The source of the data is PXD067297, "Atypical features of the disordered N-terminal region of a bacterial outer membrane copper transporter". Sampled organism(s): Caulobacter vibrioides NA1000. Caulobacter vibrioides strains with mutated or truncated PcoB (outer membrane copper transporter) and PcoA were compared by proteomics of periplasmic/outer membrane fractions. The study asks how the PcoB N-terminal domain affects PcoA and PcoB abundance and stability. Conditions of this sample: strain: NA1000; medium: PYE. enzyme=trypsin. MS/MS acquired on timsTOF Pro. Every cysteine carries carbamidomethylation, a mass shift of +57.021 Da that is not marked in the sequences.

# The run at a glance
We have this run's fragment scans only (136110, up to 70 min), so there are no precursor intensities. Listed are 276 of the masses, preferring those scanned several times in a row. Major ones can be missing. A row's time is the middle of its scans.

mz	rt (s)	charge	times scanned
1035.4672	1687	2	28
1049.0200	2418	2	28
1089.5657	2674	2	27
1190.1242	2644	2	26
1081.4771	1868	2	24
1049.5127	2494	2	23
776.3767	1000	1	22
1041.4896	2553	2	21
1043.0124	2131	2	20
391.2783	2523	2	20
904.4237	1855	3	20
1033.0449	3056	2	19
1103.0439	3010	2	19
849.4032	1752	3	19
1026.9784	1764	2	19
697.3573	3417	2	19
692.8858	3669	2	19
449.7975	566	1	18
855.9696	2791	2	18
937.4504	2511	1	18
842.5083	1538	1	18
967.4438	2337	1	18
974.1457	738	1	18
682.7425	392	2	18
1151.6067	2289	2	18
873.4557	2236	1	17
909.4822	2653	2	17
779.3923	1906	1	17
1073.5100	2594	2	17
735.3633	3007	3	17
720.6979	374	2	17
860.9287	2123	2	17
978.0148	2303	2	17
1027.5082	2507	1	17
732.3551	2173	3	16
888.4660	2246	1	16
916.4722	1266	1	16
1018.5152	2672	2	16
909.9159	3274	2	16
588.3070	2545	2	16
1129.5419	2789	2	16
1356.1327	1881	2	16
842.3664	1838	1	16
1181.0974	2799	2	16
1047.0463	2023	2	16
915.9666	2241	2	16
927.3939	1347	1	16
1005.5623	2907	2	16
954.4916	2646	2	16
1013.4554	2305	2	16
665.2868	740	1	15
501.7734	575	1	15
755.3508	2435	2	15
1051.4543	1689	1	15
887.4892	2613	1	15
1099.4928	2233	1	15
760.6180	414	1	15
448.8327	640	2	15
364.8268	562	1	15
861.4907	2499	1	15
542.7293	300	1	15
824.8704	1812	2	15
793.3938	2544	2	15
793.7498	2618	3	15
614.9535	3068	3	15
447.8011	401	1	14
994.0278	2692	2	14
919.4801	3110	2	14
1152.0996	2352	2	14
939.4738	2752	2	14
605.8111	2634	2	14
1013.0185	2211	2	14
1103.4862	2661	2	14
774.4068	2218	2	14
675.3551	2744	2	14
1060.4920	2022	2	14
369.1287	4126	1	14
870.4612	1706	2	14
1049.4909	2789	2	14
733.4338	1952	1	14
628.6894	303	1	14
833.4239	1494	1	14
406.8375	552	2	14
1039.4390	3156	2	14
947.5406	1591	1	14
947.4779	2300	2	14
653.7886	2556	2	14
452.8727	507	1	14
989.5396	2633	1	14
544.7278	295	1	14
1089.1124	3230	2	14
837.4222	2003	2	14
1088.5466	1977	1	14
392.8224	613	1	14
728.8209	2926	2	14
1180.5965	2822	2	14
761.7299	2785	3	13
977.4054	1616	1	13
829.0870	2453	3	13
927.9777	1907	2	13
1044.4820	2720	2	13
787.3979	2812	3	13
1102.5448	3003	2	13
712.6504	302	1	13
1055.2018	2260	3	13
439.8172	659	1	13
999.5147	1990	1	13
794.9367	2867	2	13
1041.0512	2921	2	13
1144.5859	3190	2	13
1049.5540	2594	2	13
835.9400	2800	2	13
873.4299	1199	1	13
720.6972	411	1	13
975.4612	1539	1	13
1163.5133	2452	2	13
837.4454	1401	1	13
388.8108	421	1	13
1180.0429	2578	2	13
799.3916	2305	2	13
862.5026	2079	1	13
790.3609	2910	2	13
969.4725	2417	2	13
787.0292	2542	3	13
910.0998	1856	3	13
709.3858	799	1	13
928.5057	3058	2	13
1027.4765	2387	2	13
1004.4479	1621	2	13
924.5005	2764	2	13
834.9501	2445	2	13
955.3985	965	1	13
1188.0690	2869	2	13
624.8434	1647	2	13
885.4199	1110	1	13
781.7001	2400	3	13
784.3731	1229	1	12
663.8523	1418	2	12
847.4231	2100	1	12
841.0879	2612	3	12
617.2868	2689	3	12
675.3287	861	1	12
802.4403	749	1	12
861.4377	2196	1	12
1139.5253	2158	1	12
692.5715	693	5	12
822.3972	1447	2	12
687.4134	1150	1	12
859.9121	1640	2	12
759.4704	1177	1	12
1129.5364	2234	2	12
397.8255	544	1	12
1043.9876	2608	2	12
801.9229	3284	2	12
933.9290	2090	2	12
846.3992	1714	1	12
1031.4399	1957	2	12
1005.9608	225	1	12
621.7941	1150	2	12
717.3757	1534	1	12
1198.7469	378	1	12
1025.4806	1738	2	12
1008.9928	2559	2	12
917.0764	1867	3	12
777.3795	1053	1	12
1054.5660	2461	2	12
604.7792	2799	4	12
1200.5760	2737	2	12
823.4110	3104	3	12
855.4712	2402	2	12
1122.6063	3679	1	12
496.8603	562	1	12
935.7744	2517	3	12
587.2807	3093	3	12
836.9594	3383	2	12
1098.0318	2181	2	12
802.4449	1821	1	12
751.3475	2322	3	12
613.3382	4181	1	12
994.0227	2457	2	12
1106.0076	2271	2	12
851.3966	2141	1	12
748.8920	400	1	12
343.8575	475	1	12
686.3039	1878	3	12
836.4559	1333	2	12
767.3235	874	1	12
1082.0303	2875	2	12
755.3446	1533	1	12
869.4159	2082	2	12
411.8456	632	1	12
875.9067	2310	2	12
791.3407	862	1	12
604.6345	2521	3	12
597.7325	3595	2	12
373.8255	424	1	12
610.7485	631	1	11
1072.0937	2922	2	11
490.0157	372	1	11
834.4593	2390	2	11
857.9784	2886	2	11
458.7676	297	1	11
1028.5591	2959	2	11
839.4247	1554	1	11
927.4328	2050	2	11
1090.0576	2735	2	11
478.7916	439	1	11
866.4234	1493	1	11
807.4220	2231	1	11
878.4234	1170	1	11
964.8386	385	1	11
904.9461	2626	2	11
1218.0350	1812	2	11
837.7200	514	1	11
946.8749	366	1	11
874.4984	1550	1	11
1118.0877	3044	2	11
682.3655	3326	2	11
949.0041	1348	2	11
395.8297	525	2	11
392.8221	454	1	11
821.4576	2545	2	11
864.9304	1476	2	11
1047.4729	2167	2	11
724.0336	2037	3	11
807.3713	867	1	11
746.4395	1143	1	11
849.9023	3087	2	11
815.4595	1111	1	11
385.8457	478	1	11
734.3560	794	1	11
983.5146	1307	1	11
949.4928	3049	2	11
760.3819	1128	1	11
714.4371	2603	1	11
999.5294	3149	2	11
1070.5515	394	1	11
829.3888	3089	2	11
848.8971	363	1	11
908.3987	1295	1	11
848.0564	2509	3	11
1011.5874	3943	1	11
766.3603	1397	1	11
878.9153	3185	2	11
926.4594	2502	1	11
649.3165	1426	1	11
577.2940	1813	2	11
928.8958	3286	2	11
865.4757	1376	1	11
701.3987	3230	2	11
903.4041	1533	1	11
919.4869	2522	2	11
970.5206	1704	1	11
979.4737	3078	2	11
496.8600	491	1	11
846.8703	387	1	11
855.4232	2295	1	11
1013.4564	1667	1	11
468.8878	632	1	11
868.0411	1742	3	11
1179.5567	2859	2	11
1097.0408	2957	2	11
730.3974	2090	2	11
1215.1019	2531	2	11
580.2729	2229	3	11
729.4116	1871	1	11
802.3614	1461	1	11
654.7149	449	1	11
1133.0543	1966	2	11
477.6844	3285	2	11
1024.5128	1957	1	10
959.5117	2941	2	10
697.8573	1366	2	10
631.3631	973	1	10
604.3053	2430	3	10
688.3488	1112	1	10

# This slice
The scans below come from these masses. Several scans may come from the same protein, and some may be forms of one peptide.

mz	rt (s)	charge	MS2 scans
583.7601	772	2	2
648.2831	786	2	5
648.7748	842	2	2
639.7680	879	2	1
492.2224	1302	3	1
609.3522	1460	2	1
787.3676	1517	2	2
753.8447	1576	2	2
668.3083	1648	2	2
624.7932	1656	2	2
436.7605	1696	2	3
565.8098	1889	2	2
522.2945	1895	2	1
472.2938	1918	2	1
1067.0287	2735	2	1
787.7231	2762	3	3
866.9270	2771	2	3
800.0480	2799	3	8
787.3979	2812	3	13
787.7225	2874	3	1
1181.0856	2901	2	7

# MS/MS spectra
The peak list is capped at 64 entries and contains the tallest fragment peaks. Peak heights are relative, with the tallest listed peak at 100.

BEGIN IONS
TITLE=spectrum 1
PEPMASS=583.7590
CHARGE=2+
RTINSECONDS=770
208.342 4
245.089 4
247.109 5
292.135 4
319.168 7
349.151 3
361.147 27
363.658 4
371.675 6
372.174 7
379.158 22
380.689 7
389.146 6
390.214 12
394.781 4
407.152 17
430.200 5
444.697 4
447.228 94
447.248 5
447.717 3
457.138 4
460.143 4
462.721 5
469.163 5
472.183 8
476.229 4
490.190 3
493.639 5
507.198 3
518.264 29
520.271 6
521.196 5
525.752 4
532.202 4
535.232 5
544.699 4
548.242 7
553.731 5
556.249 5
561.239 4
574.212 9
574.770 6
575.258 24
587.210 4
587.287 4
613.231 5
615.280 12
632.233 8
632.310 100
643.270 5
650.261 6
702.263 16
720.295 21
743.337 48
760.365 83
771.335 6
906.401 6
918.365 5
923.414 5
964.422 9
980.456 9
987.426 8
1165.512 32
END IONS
Fragment ions: y3 +SGR = 319.168; y4 +A = 390.214; y5 +G = 447.228; y6 +A = 518.264; y7 +N = 632.310; y8 +Q = 760.365; y8²⁺ = 380.689; y10 +GY = 980.456; y11²⁺ +D = 548.242; b4 = 407.152; b7 +QNA = 720.295; y5-NH3 = 430.200; y7-NH3 = 615.280; y8-NH3 = 743.337; y8-NH3²⁺ = 372.174; y9-NH3 = 906.401; b4-H2O = 389.146; b6-NH3 = 632.233; b10-NH3 = 918.365; a4 = 379.158; p-NH3²⁺ = 575.258; internal GYQ = 349.151
Peptide call: ADGYQNAGASGR
Chance of being right: 99%
Alternatives: none
Protein: Vitamin B12 receptor (CCNA_01826, A0A0H3C7I0)

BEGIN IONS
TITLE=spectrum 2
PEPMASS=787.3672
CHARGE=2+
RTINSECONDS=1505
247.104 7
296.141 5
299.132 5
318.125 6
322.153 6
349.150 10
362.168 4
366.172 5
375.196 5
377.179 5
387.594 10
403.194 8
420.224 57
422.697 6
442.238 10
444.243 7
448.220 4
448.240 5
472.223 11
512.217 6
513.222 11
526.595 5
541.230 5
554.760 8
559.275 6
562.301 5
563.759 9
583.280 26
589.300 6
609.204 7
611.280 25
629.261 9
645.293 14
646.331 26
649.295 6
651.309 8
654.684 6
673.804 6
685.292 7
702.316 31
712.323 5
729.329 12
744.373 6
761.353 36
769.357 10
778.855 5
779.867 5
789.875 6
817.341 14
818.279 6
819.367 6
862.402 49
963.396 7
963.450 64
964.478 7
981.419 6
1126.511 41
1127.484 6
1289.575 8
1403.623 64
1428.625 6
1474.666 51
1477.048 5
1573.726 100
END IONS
Fragment ions: y4 = 442.238; y5 +F = 589.300; y6 +G = 646.331; y7 +D = 761.353; y8 +T = 862.402; y9 +T = 963.450; y10 +Y = 1126.511; y10²⁺ = 563.759; y11 +Y = 1289.575; y11²⁺ = 645.293; y12²⁺ +G = 673.804; y13 +G = 1403.623; y13²⁺ = 702.316; y14 +A = 1474.666; b5 = 448.220; b6 +Y = 611.280; b7 +T = 712.323; y8-H2O²⁺ = 422.697; y10-H2O²⁺ = 554.760; y14-NH3²⁺ = 729.329; a5 = 420.224; p-NH3²⁺ = 778.855; p = 1573.726; internal AGGY = 349.150
Peptide call: VAGGYYTTDGFSAHK
Chance of being right: 99%
Alternatives: none
Protein: Vitamin B12 receptor (CCNA_01826, A0A0H3C7I0)

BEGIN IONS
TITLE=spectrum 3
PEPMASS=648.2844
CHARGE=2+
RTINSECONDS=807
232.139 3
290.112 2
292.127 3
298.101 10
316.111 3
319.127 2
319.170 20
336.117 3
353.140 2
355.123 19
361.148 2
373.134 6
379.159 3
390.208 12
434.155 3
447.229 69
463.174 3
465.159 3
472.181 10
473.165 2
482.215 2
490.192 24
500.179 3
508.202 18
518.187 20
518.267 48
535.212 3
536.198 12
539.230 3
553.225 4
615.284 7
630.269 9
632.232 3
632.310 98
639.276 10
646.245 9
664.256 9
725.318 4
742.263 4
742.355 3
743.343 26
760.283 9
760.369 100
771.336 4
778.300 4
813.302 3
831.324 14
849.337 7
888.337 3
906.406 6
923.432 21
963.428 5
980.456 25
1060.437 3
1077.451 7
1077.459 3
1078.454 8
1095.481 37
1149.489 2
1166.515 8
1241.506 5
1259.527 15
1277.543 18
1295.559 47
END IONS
Compared with scan 1, the neutral mass is about 129.05 Da heavier. Recurring here: scan 1's y3, y4, y5, y6, y7, y8 and y10. Shifted by that mass: scan 1's b4 to 536.198 (b5 here), b7 to 849.337 (b8 here).
Fragment ions: y2 +GR = 232.139; y3 +S = 319.170; y4 +A = 390.208; y5 +G = 447.229; y6 +A = 518.267; y7 +N = 632.310; y8 +Q = 760.369; y9 +Y = 923.432; y10 +G = 980.456; y11 +D = 1095.481; y12 +A = 1166.515; b3 +EAD = 316.111; b4 +G = 373.134; b5 +Y = 536.198; b6 +Q = 664.256; b7 +N = 778.300; b8 +A = 849.337; y7-NH3 = 615.284; y8-H2O = 742.355; y8-NH3 = 743.343; y9-NH3 = 906.406; y10-NH3 = 963.428; y10-NH3²⁺ = 482.215; y11-H2O = 1077.459; y11-NH3 = 1078.454; y12-NH3 = 1149.489; b3-H2O = 298.101; b4-H2O = 355.123; b5-H2O = 518.187; b6-H2O = 646.245; b7-H2O = 760.283; b8-H2O = 831.324; a5 = 508.202; p-H2O²⁺ = 639.276; p = 1295.559; internal YQ = 292.127; internal DGY = 336.117
Peptide call: EADGYQNAGASGR
Chance of being right: 99%
Alternatives: none
Protein: Vitamin B12 receptor (CCNA_01826, A0A0H3C7I0)

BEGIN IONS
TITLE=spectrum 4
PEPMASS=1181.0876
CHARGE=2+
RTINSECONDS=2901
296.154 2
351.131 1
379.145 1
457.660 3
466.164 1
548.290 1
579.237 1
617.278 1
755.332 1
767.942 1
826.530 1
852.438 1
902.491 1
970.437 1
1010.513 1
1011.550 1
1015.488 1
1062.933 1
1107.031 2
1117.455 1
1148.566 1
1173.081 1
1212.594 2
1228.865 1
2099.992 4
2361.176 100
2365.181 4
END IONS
Fragment ions: no assignments
Peptide call: none found

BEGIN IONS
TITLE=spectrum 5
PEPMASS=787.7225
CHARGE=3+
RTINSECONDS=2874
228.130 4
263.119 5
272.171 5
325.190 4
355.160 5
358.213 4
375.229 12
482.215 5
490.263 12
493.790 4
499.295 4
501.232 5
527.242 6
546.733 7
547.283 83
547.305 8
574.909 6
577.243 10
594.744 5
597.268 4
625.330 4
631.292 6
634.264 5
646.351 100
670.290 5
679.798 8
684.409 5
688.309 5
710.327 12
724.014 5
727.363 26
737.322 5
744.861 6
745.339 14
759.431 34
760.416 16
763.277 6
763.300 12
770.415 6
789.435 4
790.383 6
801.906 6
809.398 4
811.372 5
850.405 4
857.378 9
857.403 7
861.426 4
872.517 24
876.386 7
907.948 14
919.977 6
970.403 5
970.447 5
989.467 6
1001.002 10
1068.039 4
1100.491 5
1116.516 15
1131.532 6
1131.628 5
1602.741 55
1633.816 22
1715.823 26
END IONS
Fragment ions: y3 +ISR = 375.229; y4 +D = 490.263; y5 +G = 547.283; y6 +V = 646.351; y7 +L = 759.431; y8 +L = 872.517; y9²⁺ +N = 493.790; b5 = 527.242; b7 +SI = 727.363; b10 +Q[+0.9840]GG = 970.447; b16 = 1602.741; b17 +L = 1715.823; y3-NH3 = 358.213; y16-NH3²⁺ = 809.398; y20-H2O²⁺ = 1001.002; b7-NH3 = 710.327; b11-NH3 = 1100.491
Peptide call: LNDPSSIQ[+0.9840]GGFNSGNLLVGDISR
Chance of being right: 70%
Alternatives: LNDPSSIQGGFN[+0.9840]SGNLLVGDISR, 5%; LN[+0.9840]DPSSIQGGFNSGNLLVGDISR, 5%; none of these, 20%
The site of the modification is ambiguous.
Protein: Vitamin B12 receptor (CCNA_01826, A0A0H3C7I0), if the peptide is right

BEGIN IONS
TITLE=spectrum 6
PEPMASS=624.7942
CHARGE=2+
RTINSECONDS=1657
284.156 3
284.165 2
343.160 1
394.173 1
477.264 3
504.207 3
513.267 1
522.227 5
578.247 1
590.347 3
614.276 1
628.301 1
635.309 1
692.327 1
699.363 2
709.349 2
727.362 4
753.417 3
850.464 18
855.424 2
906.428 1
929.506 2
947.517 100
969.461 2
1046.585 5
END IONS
Fragment ions: y4 = 394.173; y5 +Q = 522.227; y6 +I = 635.309; y9 +PSS = 906.428; b3 +LND = 343.160; b6 +PSS = 614.276; b7 +I = 727.362; b8 +Q = 855.424; b10 +GG = 969.461; b7-H2O = 709.349; a7 = 699.363
Peptide call: LNDPSSIQGGFN
Chance of being right: 90%
Alternatives: none
Protein: Vitamin B12 receptor (CCNA_01826, A0A0H3C7I0)

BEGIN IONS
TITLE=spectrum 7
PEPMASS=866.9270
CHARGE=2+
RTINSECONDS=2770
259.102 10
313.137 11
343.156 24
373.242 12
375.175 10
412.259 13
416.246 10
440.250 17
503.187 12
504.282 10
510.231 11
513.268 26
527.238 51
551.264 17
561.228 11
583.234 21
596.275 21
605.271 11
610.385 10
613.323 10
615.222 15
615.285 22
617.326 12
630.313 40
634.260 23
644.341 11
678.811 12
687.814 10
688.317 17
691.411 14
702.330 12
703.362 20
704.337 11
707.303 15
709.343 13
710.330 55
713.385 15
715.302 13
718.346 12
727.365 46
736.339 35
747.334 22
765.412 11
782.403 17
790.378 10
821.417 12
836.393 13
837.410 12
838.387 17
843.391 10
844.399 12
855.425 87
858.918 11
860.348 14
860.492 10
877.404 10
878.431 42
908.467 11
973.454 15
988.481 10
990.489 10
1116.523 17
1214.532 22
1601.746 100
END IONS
Against scan 6, the neutral mass is about 484.27 Da heavier. Recurring here: scan 6's b3, b7 and b8. Shifted by that mass: scan 6's y4 to 878.431 (y9 here).
Fragment ions: y4 = 416.246; y6 +NS = 617.326; y8 +GF = 821.417; y9 +G = 878.431; b3 +LND = 343.156; b5 +PS = 527.238; b7 +SI = 727.365; b8 +Q = 855.425; b11 +GGF = 1116.523; b16 = 1601.746; y10-H2O = 988.481; b6-H2O = 596.275; b7-H2O = 709.343; b7-NH3 = 710.330; b8-H2O = 837.410; b8-NH3 = 838.387; internal NSG = 259.102
Peptide call: LNDPSSIQGGFNSGNLL
Chance of being right: 99%
Alternatives: none
Protein: Vitamin B12 receptor (CCNA_01826, A0A0H3C7I0)

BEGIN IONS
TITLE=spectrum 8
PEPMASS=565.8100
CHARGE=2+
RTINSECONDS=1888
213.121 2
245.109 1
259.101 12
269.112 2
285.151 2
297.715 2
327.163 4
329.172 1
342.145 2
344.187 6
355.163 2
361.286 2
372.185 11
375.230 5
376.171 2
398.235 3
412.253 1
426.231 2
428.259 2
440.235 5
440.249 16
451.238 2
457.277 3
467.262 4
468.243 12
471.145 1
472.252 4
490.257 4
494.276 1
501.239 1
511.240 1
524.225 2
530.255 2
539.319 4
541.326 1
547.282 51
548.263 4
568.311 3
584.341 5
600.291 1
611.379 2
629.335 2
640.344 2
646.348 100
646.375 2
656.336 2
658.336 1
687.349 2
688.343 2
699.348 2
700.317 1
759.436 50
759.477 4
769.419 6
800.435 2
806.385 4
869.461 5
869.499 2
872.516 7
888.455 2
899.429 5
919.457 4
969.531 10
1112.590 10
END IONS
Fragment ions: y3 +ISR = 375.230; y4 +D = 490.257; y5 +G = 547.282; y6 +V = 646.348; y7 +L = 759.436; y8 +L = 872.516; b3 +SGN = 259.101; b4 +L = 372.185; b6 +LV = 584.341; b9 +GDI = 869.461; y4-H2O = 472.252; y5-NH3 = 530.255; y6-NH3 = 629.335; y9-NH3 = 969.531; b4-NH3 = 355.163; b5-H2O = 467.262; b5-NH3 = 468.243; internal GNLL = 398.235
Peptide call: SGNLLVGDISR
Chance of being right: 99%
Alternatives: none
Protein: Vitamin B12 receptor (CCNA_01826, A0A0H3C7I0)

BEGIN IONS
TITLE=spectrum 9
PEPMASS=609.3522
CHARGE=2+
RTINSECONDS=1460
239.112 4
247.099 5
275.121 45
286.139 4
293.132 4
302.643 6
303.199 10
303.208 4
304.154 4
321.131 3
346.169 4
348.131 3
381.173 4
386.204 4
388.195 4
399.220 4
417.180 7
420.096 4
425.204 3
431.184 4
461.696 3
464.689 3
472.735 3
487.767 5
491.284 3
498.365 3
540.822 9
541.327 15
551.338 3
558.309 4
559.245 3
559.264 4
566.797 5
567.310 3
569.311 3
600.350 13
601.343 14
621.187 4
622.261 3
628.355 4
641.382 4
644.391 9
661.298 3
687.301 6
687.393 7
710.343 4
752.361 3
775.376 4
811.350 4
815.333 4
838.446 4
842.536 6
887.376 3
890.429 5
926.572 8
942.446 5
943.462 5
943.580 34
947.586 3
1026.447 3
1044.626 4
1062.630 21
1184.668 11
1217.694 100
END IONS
Fragment ions: y3 +GVK = 303.199; y6 +LID = 644.391; y8 +VV = 842.536; y9 +T = 943.580; y10²⁺ +H = 540.822; b2 +HH = 275.121; b6 = 687.393; y9-NH3 = 926.572; y10-H2O = 1062.630; p-H2O²⁺ = 600.350; p = 1217.694; internal IDG = 286.139; internal LIDG = 399.220
Peptide call: HHTVVLIDGVK
Chance of being right: 99%
Alternatives: none
Protein: Vitamin B12 receptor (CCNA_01826, A0A0H3C7I0)

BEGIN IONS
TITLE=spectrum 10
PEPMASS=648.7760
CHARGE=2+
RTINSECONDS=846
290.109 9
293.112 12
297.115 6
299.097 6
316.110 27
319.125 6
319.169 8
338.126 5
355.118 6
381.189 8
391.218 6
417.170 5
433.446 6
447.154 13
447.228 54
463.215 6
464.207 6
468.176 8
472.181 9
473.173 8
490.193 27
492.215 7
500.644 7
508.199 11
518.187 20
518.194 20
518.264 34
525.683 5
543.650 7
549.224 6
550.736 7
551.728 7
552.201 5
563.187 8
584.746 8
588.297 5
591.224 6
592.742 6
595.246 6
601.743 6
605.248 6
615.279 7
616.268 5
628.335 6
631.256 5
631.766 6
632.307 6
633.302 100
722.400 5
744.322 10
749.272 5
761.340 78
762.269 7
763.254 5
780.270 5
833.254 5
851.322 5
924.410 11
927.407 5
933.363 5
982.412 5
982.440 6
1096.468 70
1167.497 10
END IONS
Against scan 3, the neutral mass is about 0.98 Da heavier. The peaks in common include scan 3's b3, y3, y5 and y6. Moved by the same mass: scan 3's y7 to 633.302, y8 to 761.340, y9 to 924.410, y11 to 1096.468, y12 to 1167.497.
Fragment ions: y3 +SGR = 319.169; y5 +GA = 447.228; y6 +A = 518.264; y7 +N[+0.9840] = 633.302; y8 +Q = 761.340; y9 +Y = 924.410; y11 +DG = 1096.468; y12 +A = 1167.497; b3 +EAD = 316.110; y7-H2O = 615.279; y7-NH3 = 616.268; y8-NH3 = 744.322; b4-H2O = 355.118; b5-H2O = 518.187; b7-NH3 = 762.269
Peptide call: EADGYQN[+0.9840]AGASGR
Chance of being right: 60%
Alternatives: EADGYQ[+0.9840]NAGASGR, 40%
The site of the modification is ambiguous.
Protein: Vitamin B12 receptor (CCNA_01826, A0A0H3C7I0)

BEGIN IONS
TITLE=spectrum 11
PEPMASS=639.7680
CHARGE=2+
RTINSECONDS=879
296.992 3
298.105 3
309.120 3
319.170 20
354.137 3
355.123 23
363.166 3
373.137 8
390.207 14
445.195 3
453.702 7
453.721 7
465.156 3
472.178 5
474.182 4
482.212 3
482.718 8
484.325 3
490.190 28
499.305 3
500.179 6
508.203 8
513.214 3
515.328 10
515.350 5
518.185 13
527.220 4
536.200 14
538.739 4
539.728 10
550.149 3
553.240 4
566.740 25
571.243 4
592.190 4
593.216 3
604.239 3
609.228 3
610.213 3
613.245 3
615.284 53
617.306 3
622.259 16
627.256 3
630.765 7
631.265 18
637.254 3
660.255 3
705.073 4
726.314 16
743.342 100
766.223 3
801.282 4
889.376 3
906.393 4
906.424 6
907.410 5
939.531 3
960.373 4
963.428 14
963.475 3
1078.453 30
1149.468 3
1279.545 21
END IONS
Relative to scan 3, the neutral mass is about 17.03 Da lighter. The peaks in common include that scan's b4, b5, y3 and y4. Shifted by that mass: scan 3's y7 to 615.284, y8 to 743.342, y9 to 906.393, y10 to 963.428, y11 to 1078.453.
Fragment ions: y3 +SGR = 319.170; y4 +A = 390.207; y7 +N[-17.0265]AG = 615.284; y8 +Q = 743.342; y9 +Y = 906.393; y9²⁺ = 453.702; y10 +G = 963.428; y10²⁺ = 482.212; y11 +D = 1078.453; y11²⁺ = 539.728; b4 = 373.137; b5 +Y = 536.200; b10 = 960.373; y8-NH3 = 726.314; y8-H2O²⁺ = 363.166; y9-NH3 = 889.376; y9-NH3²⁺ = 445.195; y12-NH3²⁺ = 566.740; b3-H2O = 298.105; b4-H2O = 355.123; b5-H2O = 518.185; a5 = 508.203; p-H2O²⁺ = 630.765; p-NH3²⁺ = 631.265; internal QN[-17.0265]AG = 354.137
Peptide call: EADGYQN[-17.0265]AGASGR
Chance of being right: 70%
Alternatives: none of these, 30%
Protein: Vitamin B12 receptor (CCNA_01826, A0A0H3C7I0), if the peptide is right

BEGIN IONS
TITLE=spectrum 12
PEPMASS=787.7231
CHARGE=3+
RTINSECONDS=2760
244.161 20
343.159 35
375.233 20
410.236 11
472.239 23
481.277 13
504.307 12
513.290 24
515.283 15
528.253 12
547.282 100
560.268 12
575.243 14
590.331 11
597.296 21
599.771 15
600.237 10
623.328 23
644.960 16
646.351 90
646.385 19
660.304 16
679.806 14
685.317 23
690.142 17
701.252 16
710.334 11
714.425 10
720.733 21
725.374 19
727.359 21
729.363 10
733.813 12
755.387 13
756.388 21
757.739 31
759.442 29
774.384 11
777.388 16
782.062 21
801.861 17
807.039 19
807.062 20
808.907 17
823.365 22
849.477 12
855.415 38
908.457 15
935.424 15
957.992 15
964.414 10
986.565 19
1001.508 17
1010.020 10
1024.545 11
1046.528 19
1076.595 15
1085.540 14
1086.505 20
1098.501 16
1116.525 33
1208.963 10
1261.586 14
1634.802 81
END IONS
Relative to scan 7, the neutral mass is about 628.31 Da heavier. The peaks in common include that scan's b3, b7, b8 and b11.
Fragment ions: y3 +ISR = 375.233; y5 +GD = 547.282; y6 +V = 646.351; y7 +L = 759.442; y9 +NL = 986.565; y12²⁺ +N[+0.9840]SG = 623.328; y14²⁺ +GF = 725.374; y16 +QG = 1634.802; y20²⁺ = 1010.020; b3 +LND = 343.159; b7 = 727.359; b8 +Q = 855.415; b11 +GGF = 1116.525; y10-H2O²⁺ = 513.290; y16-H2O²⁺ = 808.907; y20-NH3²⁺ = 1001.508; b7-NH3 = 710.334; b11-H2O = 1098.501; p-NH3³⁺ = 782.062
Peptide call: LNDPSSIQGGFN[+0.9840]SGNLLVGDISR
Chance of being right: 75%
Alternatives: LNDPSSIQ[+0.9840]GGFNSGNLLVGDISR, 5%; LNDPSSIQGGFNSGN[+0.9840]LLVGDISR, 5%; none of these, 15%
The site of the modification is ambiguous.
Protein: Vitamin B12 receptor (CCNA_01826, A0A0H3C7I0)

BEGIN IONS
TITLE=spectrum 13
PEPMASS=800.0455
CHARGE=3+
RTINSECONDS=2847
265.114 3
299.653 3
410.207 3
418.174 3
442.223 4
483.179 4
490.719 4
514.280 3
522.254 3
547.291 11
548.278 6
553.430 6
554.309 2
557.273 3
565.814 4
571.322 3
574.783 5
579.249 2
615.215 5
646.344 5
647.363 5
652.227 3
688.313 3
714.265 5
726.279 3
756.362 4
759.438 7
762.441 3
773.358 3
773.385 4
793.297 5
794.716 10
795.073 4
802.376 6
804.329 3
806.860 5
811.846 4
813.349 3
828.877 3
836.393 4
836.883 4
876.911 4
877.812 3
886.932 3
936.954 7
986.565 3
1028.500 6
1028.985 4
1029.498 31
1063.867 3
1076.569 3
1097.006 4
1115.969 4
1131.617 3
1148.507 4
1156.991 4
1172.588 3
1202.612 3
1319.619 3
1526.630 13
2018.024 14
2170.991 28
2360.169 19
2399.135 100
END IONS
Fragment ions: y5 = 547.291; y6 +V = 646.344; y7 +L = 759.438; y9 +NL = 986.565; y11²⁺ +SG = 565.814; y20 = 2018.024; y21 +D[+37.9469] = 2170.991; b6 = 652.227; b15 = 1526.630
Peptide call: LNDPSSIQGGFNSGNLLVGDISR plus a calcium ion in place of two protons (+37.947 Da), site not determined
Chance of being right: 40%
Alternatives: none of these, 60%
Protein: Vitamin B12 receptor (CCNA_01826, A0A0H3C7I0), if the peptide is right

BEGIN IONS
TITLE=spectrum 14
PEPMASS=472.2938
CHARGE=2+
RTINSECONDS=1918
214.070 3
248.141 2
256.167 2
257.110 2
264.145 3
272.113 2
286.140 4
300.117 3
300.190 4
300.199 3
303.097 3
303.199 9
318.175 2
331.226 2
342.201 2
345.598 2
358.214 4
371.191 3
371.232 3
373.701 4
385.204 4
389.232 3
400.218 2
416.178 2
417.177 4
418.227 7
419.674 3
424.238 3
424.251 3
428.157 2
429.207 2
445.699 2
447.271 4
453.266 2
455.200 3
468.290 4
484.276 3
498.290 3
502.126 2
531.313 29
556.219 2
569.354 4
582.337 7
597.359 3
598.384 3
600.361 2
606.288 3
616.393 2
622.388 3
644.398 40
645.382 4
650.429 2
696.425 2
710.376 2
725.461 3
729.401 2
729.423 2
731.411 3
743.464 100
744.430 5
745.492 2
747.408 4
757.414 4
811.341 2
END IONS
Fragment ions: y3 +GVK = 303.199; y4 +D = 418.227; y5 +I = 531.313; y6 +L = 644.398; y7 +V = 743.464; b3 +TVV = 300.190; y4-H2O = 400.218; y7-H2O = 725.461; internal IDG = 286.140; internal LID = 342.201; internal IDGV = 385.204
Peptide call: TVVLIDGVK
Chance of being right: 99%
Alternatives: none
Protein: Vitamin B12 receptor (CCNA_01826, A0A0H3C7I0)

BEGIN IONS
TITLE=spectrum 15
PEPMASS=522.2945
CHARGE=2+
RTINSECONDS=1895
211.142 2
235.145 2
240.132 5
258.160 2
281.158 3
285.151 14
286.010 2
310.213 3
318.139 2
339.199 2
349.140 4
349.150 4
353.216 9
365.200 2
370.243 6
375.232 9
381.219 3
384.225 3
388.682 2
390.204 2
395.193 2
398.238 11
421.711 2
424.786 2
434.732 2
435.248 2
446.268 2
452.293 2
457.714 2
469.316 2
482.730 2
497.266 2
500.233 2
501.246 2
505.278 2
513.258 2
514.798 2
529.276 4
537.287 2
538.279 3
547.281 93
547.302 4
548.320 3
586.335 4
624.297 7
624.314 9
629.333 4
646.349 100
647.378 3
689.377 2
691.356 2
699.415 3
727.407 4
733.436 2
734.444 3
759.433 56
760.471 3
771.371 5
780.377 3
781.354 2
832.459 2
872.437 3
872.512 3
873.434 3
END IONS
Against scan 8, the neutral mass is about 87.03 Da lighter. Shared peaks include scan 8's y3, y5, y6, y7 and y8. Moved by the same mass: that scan's b4 to 285.151 (b3 here).
Fragment ions: y3 +ISR = 375.232; y5 +GD = 547.281; y6 +V = 646.349; y7 +L = 759.433; y8 +L = 872.512; b3 +GNL = 285.151; b4 +L = 398.238; y5-H2O = 529.276; a4 = 370.243
Peptide call: GNLLVGDISR
Chance of being right: 99%
Alternatives: none
Protein: Vitamin B12 receptor (CCNA_01826, A0A0H3C7I0)

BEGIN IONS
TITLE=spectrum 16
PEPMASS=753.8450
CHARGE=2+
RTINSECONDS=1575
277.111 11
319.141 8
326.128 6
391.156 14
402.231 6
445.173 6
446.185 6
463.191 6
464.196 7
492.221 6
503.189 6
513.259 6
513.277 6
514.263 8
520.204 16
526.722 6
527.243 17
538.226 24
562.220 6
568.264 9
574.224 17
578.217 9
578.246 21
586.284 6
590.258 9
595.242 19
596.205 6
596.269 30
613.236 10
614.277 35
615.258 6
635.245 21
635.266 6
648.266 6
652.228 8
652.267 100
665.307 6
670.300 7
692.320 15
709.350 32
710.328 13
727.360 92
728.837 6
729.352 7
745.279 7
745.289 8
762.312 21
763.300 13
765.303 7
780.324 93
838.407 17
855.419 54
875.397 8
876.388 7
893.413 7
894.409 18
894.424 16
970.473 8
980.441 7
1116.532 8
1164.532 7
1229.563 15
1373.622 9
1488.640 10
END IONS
Compared with scan 7, the neutral mass is about 226.16 Da lighter. Shared peaks include that scan's b5, b7, b8 and b11. Moved by the same mass: that scan's y6 to 391.156 (y4 here), y8 to 595.242 (y6 here), y9 to 652.267 (y7 here).
Fragment ions: y3 +SGN = 277.111; y4 +N = 391.156; y5 +F = 538.226; y6 +G = 595.242; y7 +G = 652.267; y8 +Q = 780.324; y9 +I = 893.413; y10 +S = 980.441; y12 +PS = 1164.532; b5 = 527.243; b6 +S = 614.277; b7 +I = 727.360; b8 +Q = 855.419; b11 +GGF = 1116.532; y6-NH3 = 578.217; y7-NH3 = 635.245; y8-H2O = 762.312; y8-NH3 = 763.300; y9-H2O = 875.397; y9-NH3 = 876.388; b6-H2O = 596.269; b7-H2O = 709.350; b7-NH3 = 710.328; b9-H2O = 894.424; a6 = 586.284; internal GFN = 319.141
Peptide call: LNDPSSIQGGFNSGN
Chance of being right: 99%
Alternatives: none
Protein: Vitamin B12 receptor (CCNA_01826, A0A0H3C7I0)

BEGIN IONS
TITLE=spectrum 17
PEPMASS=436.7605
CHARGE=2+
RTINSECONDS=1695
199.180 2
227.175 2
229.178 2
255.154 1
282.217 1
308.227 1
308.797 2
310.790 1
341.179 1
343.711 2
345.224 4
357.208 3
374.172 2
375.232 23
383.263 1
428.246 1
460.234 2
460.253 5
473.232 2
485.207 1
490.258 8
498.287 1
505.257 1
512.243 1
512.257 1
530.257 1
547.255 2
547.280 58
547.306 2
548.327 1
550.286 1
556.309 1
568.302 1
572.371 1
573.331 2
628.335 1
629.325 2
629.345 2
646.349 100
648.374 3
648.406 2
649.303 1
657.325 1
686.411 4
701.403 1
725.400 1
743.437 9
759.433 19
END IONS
Relative to scan 15, this peptide measures about 171.07 Da lighter. Shared peaks include scan 15's y3, y5, y6 and y7. Shifted by that mass: scan 15's b4 to 227.175 (b2 here).
Fragment ions: y3 +ISR = 375.232; y4 +D = 490.258; y5 +G = 547.280; y6 +V = 646.349; y7 +L = 759.433; b2 +LL = 227.175; b4 +VG = 383.263; b5 +D = 498.287; y4-NH3 = 473.232; y5-NH3 = 530.257; y6-H2O = 628.335; y6-NH3 = 629.325; b3-H2O = 308.227; a2 = 199.180; p-NH3²⁺ = 428.246
Peptide call: LLVGDISR
Chance of being right: 99%
Alternatives: none
Protein: Vitamin B12 receptor (CCNA_01826, A0A0H3C7I0)

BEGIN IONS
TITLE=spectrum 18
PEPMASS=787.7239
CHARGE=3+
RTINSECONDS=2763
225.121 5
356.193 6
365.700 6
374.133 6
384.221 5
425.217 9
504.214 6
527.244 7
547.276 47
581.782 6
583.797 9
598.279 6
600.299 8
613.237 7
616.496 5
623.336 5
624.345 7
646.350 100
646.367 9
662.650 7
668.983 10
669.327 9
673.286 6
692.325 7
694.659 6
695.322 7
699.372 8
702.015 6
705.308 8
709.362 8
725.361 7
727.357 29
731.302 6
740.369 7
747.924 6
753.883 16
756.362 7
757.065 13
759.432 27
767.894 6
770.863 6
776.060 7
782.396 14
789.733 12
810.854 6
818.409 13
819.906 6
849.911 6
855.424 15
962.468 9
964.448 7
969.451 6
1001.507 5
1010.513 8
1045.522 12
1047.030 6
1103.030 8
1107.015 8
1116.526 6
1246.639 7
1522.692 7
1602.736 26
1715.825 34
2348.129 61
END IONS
Relative to scan 7, the neutral mass is about 628.31 Da heavier. Shared peaks include scan 7's b5, b7, b8 and b11.
Fragment ions: y5 = 547.276; y6 +V = 646.350; y7 +L = 759.432; y12²⁺ = 623.336; y14²⁺ +GF = 725.361; y15²⁺ +G = 753.883; b5 = 527.244; b7 +SI = 727.357; b8 +Q = 855.424; b10 +GG = 969.451; b11 +F = 1116.526; b16 = 1602.736; b17 +L = 1715.825; y20-NH3²⁺ = 1001.507; b7-H2O = 709.362; internal IQGG = 356.193
Peptide call: LNDPSSIQGGFN[+0.9840]SGNLLVGDISR
Chance of being right: 55%
Alternatives: LNDPSSIQGGFNSGN[+0.9840]LLVGDISR, 30%; none of these, 15%
The site of the modification is ambiguous.
Protein: Vitamin B12 receptor (CCNA_01826, A0A0H3C7I0)

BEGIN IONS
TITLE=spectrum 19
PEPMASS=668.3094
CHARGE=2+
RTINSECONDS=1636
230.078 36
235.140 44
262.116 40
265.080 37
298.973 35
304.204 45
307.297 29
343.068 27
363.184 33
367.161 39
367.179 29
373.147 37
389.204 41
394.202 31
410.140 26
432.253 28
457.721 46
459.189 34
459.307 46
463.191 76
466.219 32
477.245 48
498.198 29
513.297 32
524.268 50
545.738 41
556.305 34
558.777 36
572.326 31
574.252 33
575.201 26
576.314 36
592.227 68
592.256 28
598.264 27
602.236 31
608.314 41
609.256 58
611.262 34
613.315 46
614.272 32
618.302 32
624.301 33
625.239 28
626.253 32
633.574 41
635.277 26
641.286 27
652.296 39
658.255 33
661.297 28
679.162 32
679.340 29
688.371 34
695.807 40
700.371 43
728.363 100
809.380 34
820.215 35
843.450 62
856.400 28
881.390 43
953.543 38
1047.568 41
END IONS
Against scan 16, this peptide measures about 171.07 Da lighter. Shared peaks include that scan's b6. Shifted by that mass: scan 16's y5 to 367.161 (y3 here), y8 to 609.256 (y6 here), y10 to 809.380 (y8 here).
Fragment ions: y3 +FNS = 367.161; y6 +QGG = 609.256; y8 +SI = 809.380; b6 = 614.272; y5-H2O = 463.191; y6-NH3 = 592.227
Peptide call: LNDPSSIQGGFNS
Chance of being right: 60%
Alternatives: none of these, 40%
Protein: Vitamin B12 receptor (CCNA_01826, A0A0H3C7I0), if the peptide is right

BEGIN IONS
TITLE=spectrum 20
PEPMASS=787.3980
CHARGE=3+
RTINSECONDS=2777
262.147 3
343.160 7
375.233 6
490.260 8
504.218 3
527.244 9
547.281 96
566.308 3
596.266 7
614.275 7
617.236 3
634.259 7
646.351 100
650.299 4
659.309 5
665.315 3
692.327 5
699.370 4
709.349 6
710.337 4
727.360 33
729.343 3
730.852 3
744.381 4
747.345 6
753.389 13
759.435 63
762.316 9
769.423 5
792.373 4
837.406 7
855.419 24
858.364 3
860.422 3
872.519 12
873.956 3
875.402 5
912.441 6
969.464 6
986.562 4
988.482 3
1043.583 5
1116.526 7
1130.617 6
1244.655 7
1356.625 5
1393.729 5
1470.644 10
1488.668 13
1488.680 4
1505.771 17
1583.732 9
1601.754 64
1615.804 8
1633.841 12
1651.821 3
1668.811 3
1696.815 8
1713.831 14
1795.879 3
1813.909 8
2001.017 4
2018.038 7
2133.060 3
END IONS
Compared with scan 7, this peptide measures about 627.33 Da heavier. The peaks in common include scan 7's b3, b5, b7, b8, b11 and b16. Shifted by that mass: scan 7's y4 to 1043.583 (y10 here), y6 to 1244.655 (y12 here), y9 to 1505.771 (y15 here).
Fragment ions: y2 +SR = 262.147; y3 +I = 375.233; y4 +D = 490.260; y5 +G = 547.281; y6 +V = 646.351; y7 +L = 759.435; y8 +L = 872.519; y9 +N = 986.562; y10 +G = 1043.583; y11 +S = 1130.617; y12 +N = 1244.655; y15 +GGF = 1505.771; y15²⁺ = 753.389; y16 +Q = 1633.841; y17²⁺ +I = 873.956; y20 +PSS = 2018.038; y21 +D = 2133.060; b3 +LND = 343.160; b5 +PS = 527.244; b6 +S = 614.275; b7 +I = 727.360; b8 +Q = 855.419; b9 +G = 912.441; b10 +G = 969.464; b11 +F = 1116.526; b15 = 1488.668; b16 +L = 1601.754; b18 +LV = 1813.909; y15-H2O²⁺ = 744.381; y16-H2O = 1615.804; y20-NH3 = 2001.017; b6-H2O = 596.266; b7-H2O = 709.349; b7-NH3 = 710.337; b8-H2O = 837.406; b14-H2O = 1356.625; b15-H2O = 1470.644; b16-H2O = 1583.732; b17-H2O = 1696.815; b18-H2O = 1795.879; a7 = 699.370
Peptide call: LNDPSSIQGGFNSGNLLVGDISR
Chance of being right: 99%
Alternatives: none
Protein: Vitamin B12 receptor (CCNA_01826, A0A0H3C7I0)

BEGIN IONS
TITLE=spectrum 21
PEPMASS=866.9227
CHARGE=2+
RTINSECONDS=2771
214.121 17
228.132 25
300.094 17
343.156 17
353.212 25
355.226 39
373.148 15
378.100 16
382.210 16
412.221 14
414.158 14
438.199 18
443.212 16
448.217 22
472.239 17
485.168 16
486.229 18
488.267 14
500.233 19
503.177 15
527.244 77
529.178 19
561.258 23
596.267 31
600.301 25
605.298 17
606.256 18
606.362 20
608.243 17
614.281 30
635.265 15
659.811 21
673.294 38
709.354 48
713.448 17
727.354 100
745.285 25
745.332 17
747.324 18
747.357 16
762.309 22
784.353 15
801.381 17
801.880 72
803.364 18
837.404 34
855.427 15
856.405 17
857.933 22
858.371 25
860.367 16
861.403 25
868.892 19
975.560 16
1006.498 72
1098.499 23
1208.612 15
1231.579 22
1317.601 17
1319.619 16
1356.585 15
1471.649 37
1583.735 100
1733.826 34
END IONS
Same precursor as scan 7 and at about the same time. The peaks in common include that scan's b3, b5, b7 and b8.
Fragment ions: y10 = 1006.498; b2 +LN = 228.132; b3 +D = 343.156; b5 +PS = 527.244; b6 +S = 614.281; b7 +I = 727.354; b8 +Q = 855.427; b13 = 1317.601; y6-NH3 = 600.301; y7-NH3 = 747.357; y9-NH3 = 861.403; b6-H2O = 596.267; b7-H2O = 709.354; b8-H2O = 837.404; b15-NH3 = 1471.649; b16-H2O = 1583.735; p-H2O²⁺ = 857.933; internal NSGN = 373.148; internal NDPS = 414.158
Peptide call: LNDPSSIQGGFNSGNLL
Chance of being right: 80%
Alternatives: none of these, 20%
Protein: Vitamin B12 receptor (CCNA_01826, A0A0H3C7I0), if the peptide is right

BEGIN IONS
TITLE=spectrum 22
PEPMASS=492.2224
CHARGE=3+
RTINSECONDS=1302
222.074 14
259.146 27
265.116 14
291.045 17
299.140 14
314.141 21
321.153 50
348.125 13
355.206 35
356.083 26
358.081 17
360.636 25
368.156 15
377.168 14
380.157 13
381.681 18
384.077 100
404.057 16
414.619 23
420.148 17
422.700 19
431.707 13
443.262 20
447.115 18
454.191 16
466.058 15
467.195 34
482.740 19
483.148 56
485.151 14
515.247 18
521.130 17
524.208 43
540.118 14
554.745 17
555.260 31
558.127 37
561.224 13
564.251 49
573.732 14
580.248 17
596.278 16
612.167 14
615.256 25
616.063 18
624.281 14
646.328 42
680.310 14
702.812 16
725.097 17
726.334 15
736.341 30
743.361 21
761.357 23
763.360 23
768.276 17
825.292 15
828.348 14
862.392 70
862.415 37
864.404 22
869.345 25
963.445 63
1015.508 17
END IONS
Against scan 2, the neutral mass is about 99.07 Da lighter. The peaks in common include scan 2's y6, y7, y8 and y9.
Fragment ions: y3 +AHK = 355.206; y6 +GFS = 646.328; y7 +D = 761.357; y8 +T = 862.415; y8²⁺ = 431.707; y9 +T = 963.445; y7-H2O = 743.361; y8-H2O²⁺ = 422.700
Peptide call: AGGYYTTDGFSAHK
Chance of being right: 80%
Alternatives: none of these, 20%
Protein: Vitamin B12 receptor (CCNA_01826, A0A0H3C7I0), if the peptide is right

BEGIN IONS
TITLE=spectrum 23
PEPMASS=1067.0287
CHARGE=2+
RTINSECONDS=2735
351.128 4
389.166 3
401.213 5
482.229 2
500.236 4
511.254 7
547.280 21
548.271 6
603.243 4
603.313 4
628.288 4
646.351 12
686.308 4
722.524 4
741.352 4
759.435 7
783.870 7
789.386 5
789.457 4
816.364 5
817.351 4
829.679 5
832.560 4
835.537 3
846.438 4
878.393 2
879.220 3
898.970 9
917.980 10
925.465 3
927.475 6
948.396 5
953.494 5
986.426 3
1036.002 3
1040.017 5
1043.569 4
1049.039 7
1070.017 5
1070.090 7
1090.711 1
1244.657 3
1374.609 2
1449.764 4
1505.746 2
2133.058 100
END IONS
Relative to scan 20, the neutral mass is about 227.13 Da lighter. Recurring here: scan 20's y5, y6, y7, y10, y12 and y15. Shifted by that mass: that scan's b7 to 500.236 (b5 here), b8 to 628.288 (b6 here), b16 to 1374.609 (b14 here).
Fragment ions: y5 = 547.280; y6 +V = 646.351; y7 +L = 759.435; y10 +GNL = 1043.569; y12 +NS = 1244.657; y15 +GGF = 1505.746; b5 = 500.236; b6 +Q = 628.288; b14 = 1374.609; b5-H2O = 482.229; b10-NH3 = 986.426
Peptide call: DPSSIQGGFNSGNLLVGDISR
Chance of being right: 90%
Alternatives: none
Protein: Vitamin B12 receptor (CCNA_01826, A0A0H3C7I0)

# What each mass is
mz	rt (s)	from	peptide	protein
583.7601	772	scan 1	ADGYQNAGASGR	Vitamin B12 receptor (A0A0H3C7I0)
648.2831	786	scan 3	EADGYQNAGASGR	Vitamin B12 receptor (A0A0H3C7I0)
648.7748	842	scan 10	EADGYQN[+0.9840]AGASGR (site uncertain)	Vitamin B12 receptor (A0A0H3C7I0)
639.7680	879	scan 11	EADGYQN[-17.0265]AGASGR (uncertain)	Vitamin B12 receptor (A0A0H3C7I0), if the peptide is right
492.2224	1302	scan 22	AGGYYTTDGFSAHK (uncertain)	Vitamin B12 receptor (A0A0H3C7I0), if the peptide is right
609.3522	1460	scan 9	HHTVVLIDGVK	Vitamin B12 receptor (A0A0H3C7I0)
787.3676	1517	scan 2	VAGGYYTTDGFSAHK	Vitamin B12 receptor (A0A0H3C7I0)
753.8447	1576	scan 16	LNDPSSIQGGFNSGN	Vitamin B12 receptor (A0A0H3C7I0)
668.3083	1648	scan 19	LNDPSSIQGGFNS (uncertain)	Vitamin B12 receptor (A0A0H3C7I0), if the peptide is right
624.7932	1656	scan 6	LNDPSSIQGGFN	Vitamin B12 receptor (A0A0H3C7I0)
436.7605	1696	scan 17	LLVGDISR	Vitamin B12 receptor (A0A0H3C7I0)
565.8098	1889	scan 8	SGNLLVGDISR	Vitamin B12 receptor (A0A0H3C7I0)
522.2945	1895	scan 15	GNLLVGDISR	Vitamin B12 receptor (A0A0H3C7I0)
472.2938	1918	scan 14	TVVLIDGVK	Vitamin B12 receptor (A0A0H3C7I0)
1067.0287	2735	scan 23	DPSSIQGGFNSGNLLVGDISR	Vitamin B12 receptor (A0A0H3C7I0)
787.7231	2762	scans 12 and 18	LNDPSSIQGGFN[+0.9840]SGNLLVGDISR (site uncertain)	Vitamin B12 receptor (A0A0H3C7I0)
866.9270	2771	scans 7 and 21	LNDPSSIQGGFNSGNLL	Vitamin B12 receptor (A0A0H3C7I0)
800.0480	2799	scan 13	LNDPSSIQGGFNSGNLLVGDISR plus a calcium ion in place of two protons (+37.947 Da), site not determined (only a guess)	Vitamin B12 receptor (A0A0H3C7I0), if the peptide is right
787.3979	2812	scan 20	LNDPSSIQGGFNSGNLLVGDISR	Vitamin B12 receptor (A0A0H3C7I0)
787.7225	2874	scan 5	LNDPSSIQ[+0.9840]GGFNSGNLLVGDISR (uncertain)	Vitamin B12 receptor (A0A0H3C7I0), if the peptide is right
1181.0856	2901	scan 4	unknown	-

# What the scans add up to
- Scans 1, 2, 3, 6, 7, 8, 9, 10, 12, 14, 15, 16, 17, 18, 20 and 23: 13 peptides of Vitamin B12 receptor (CCNA_01826, A0A0H3C7I0). These scans cover residues 110-143, 206-220 and 224-236 of its 650 residues. Scans 5, 11, 13, 19, 21 and 22 may belong here too.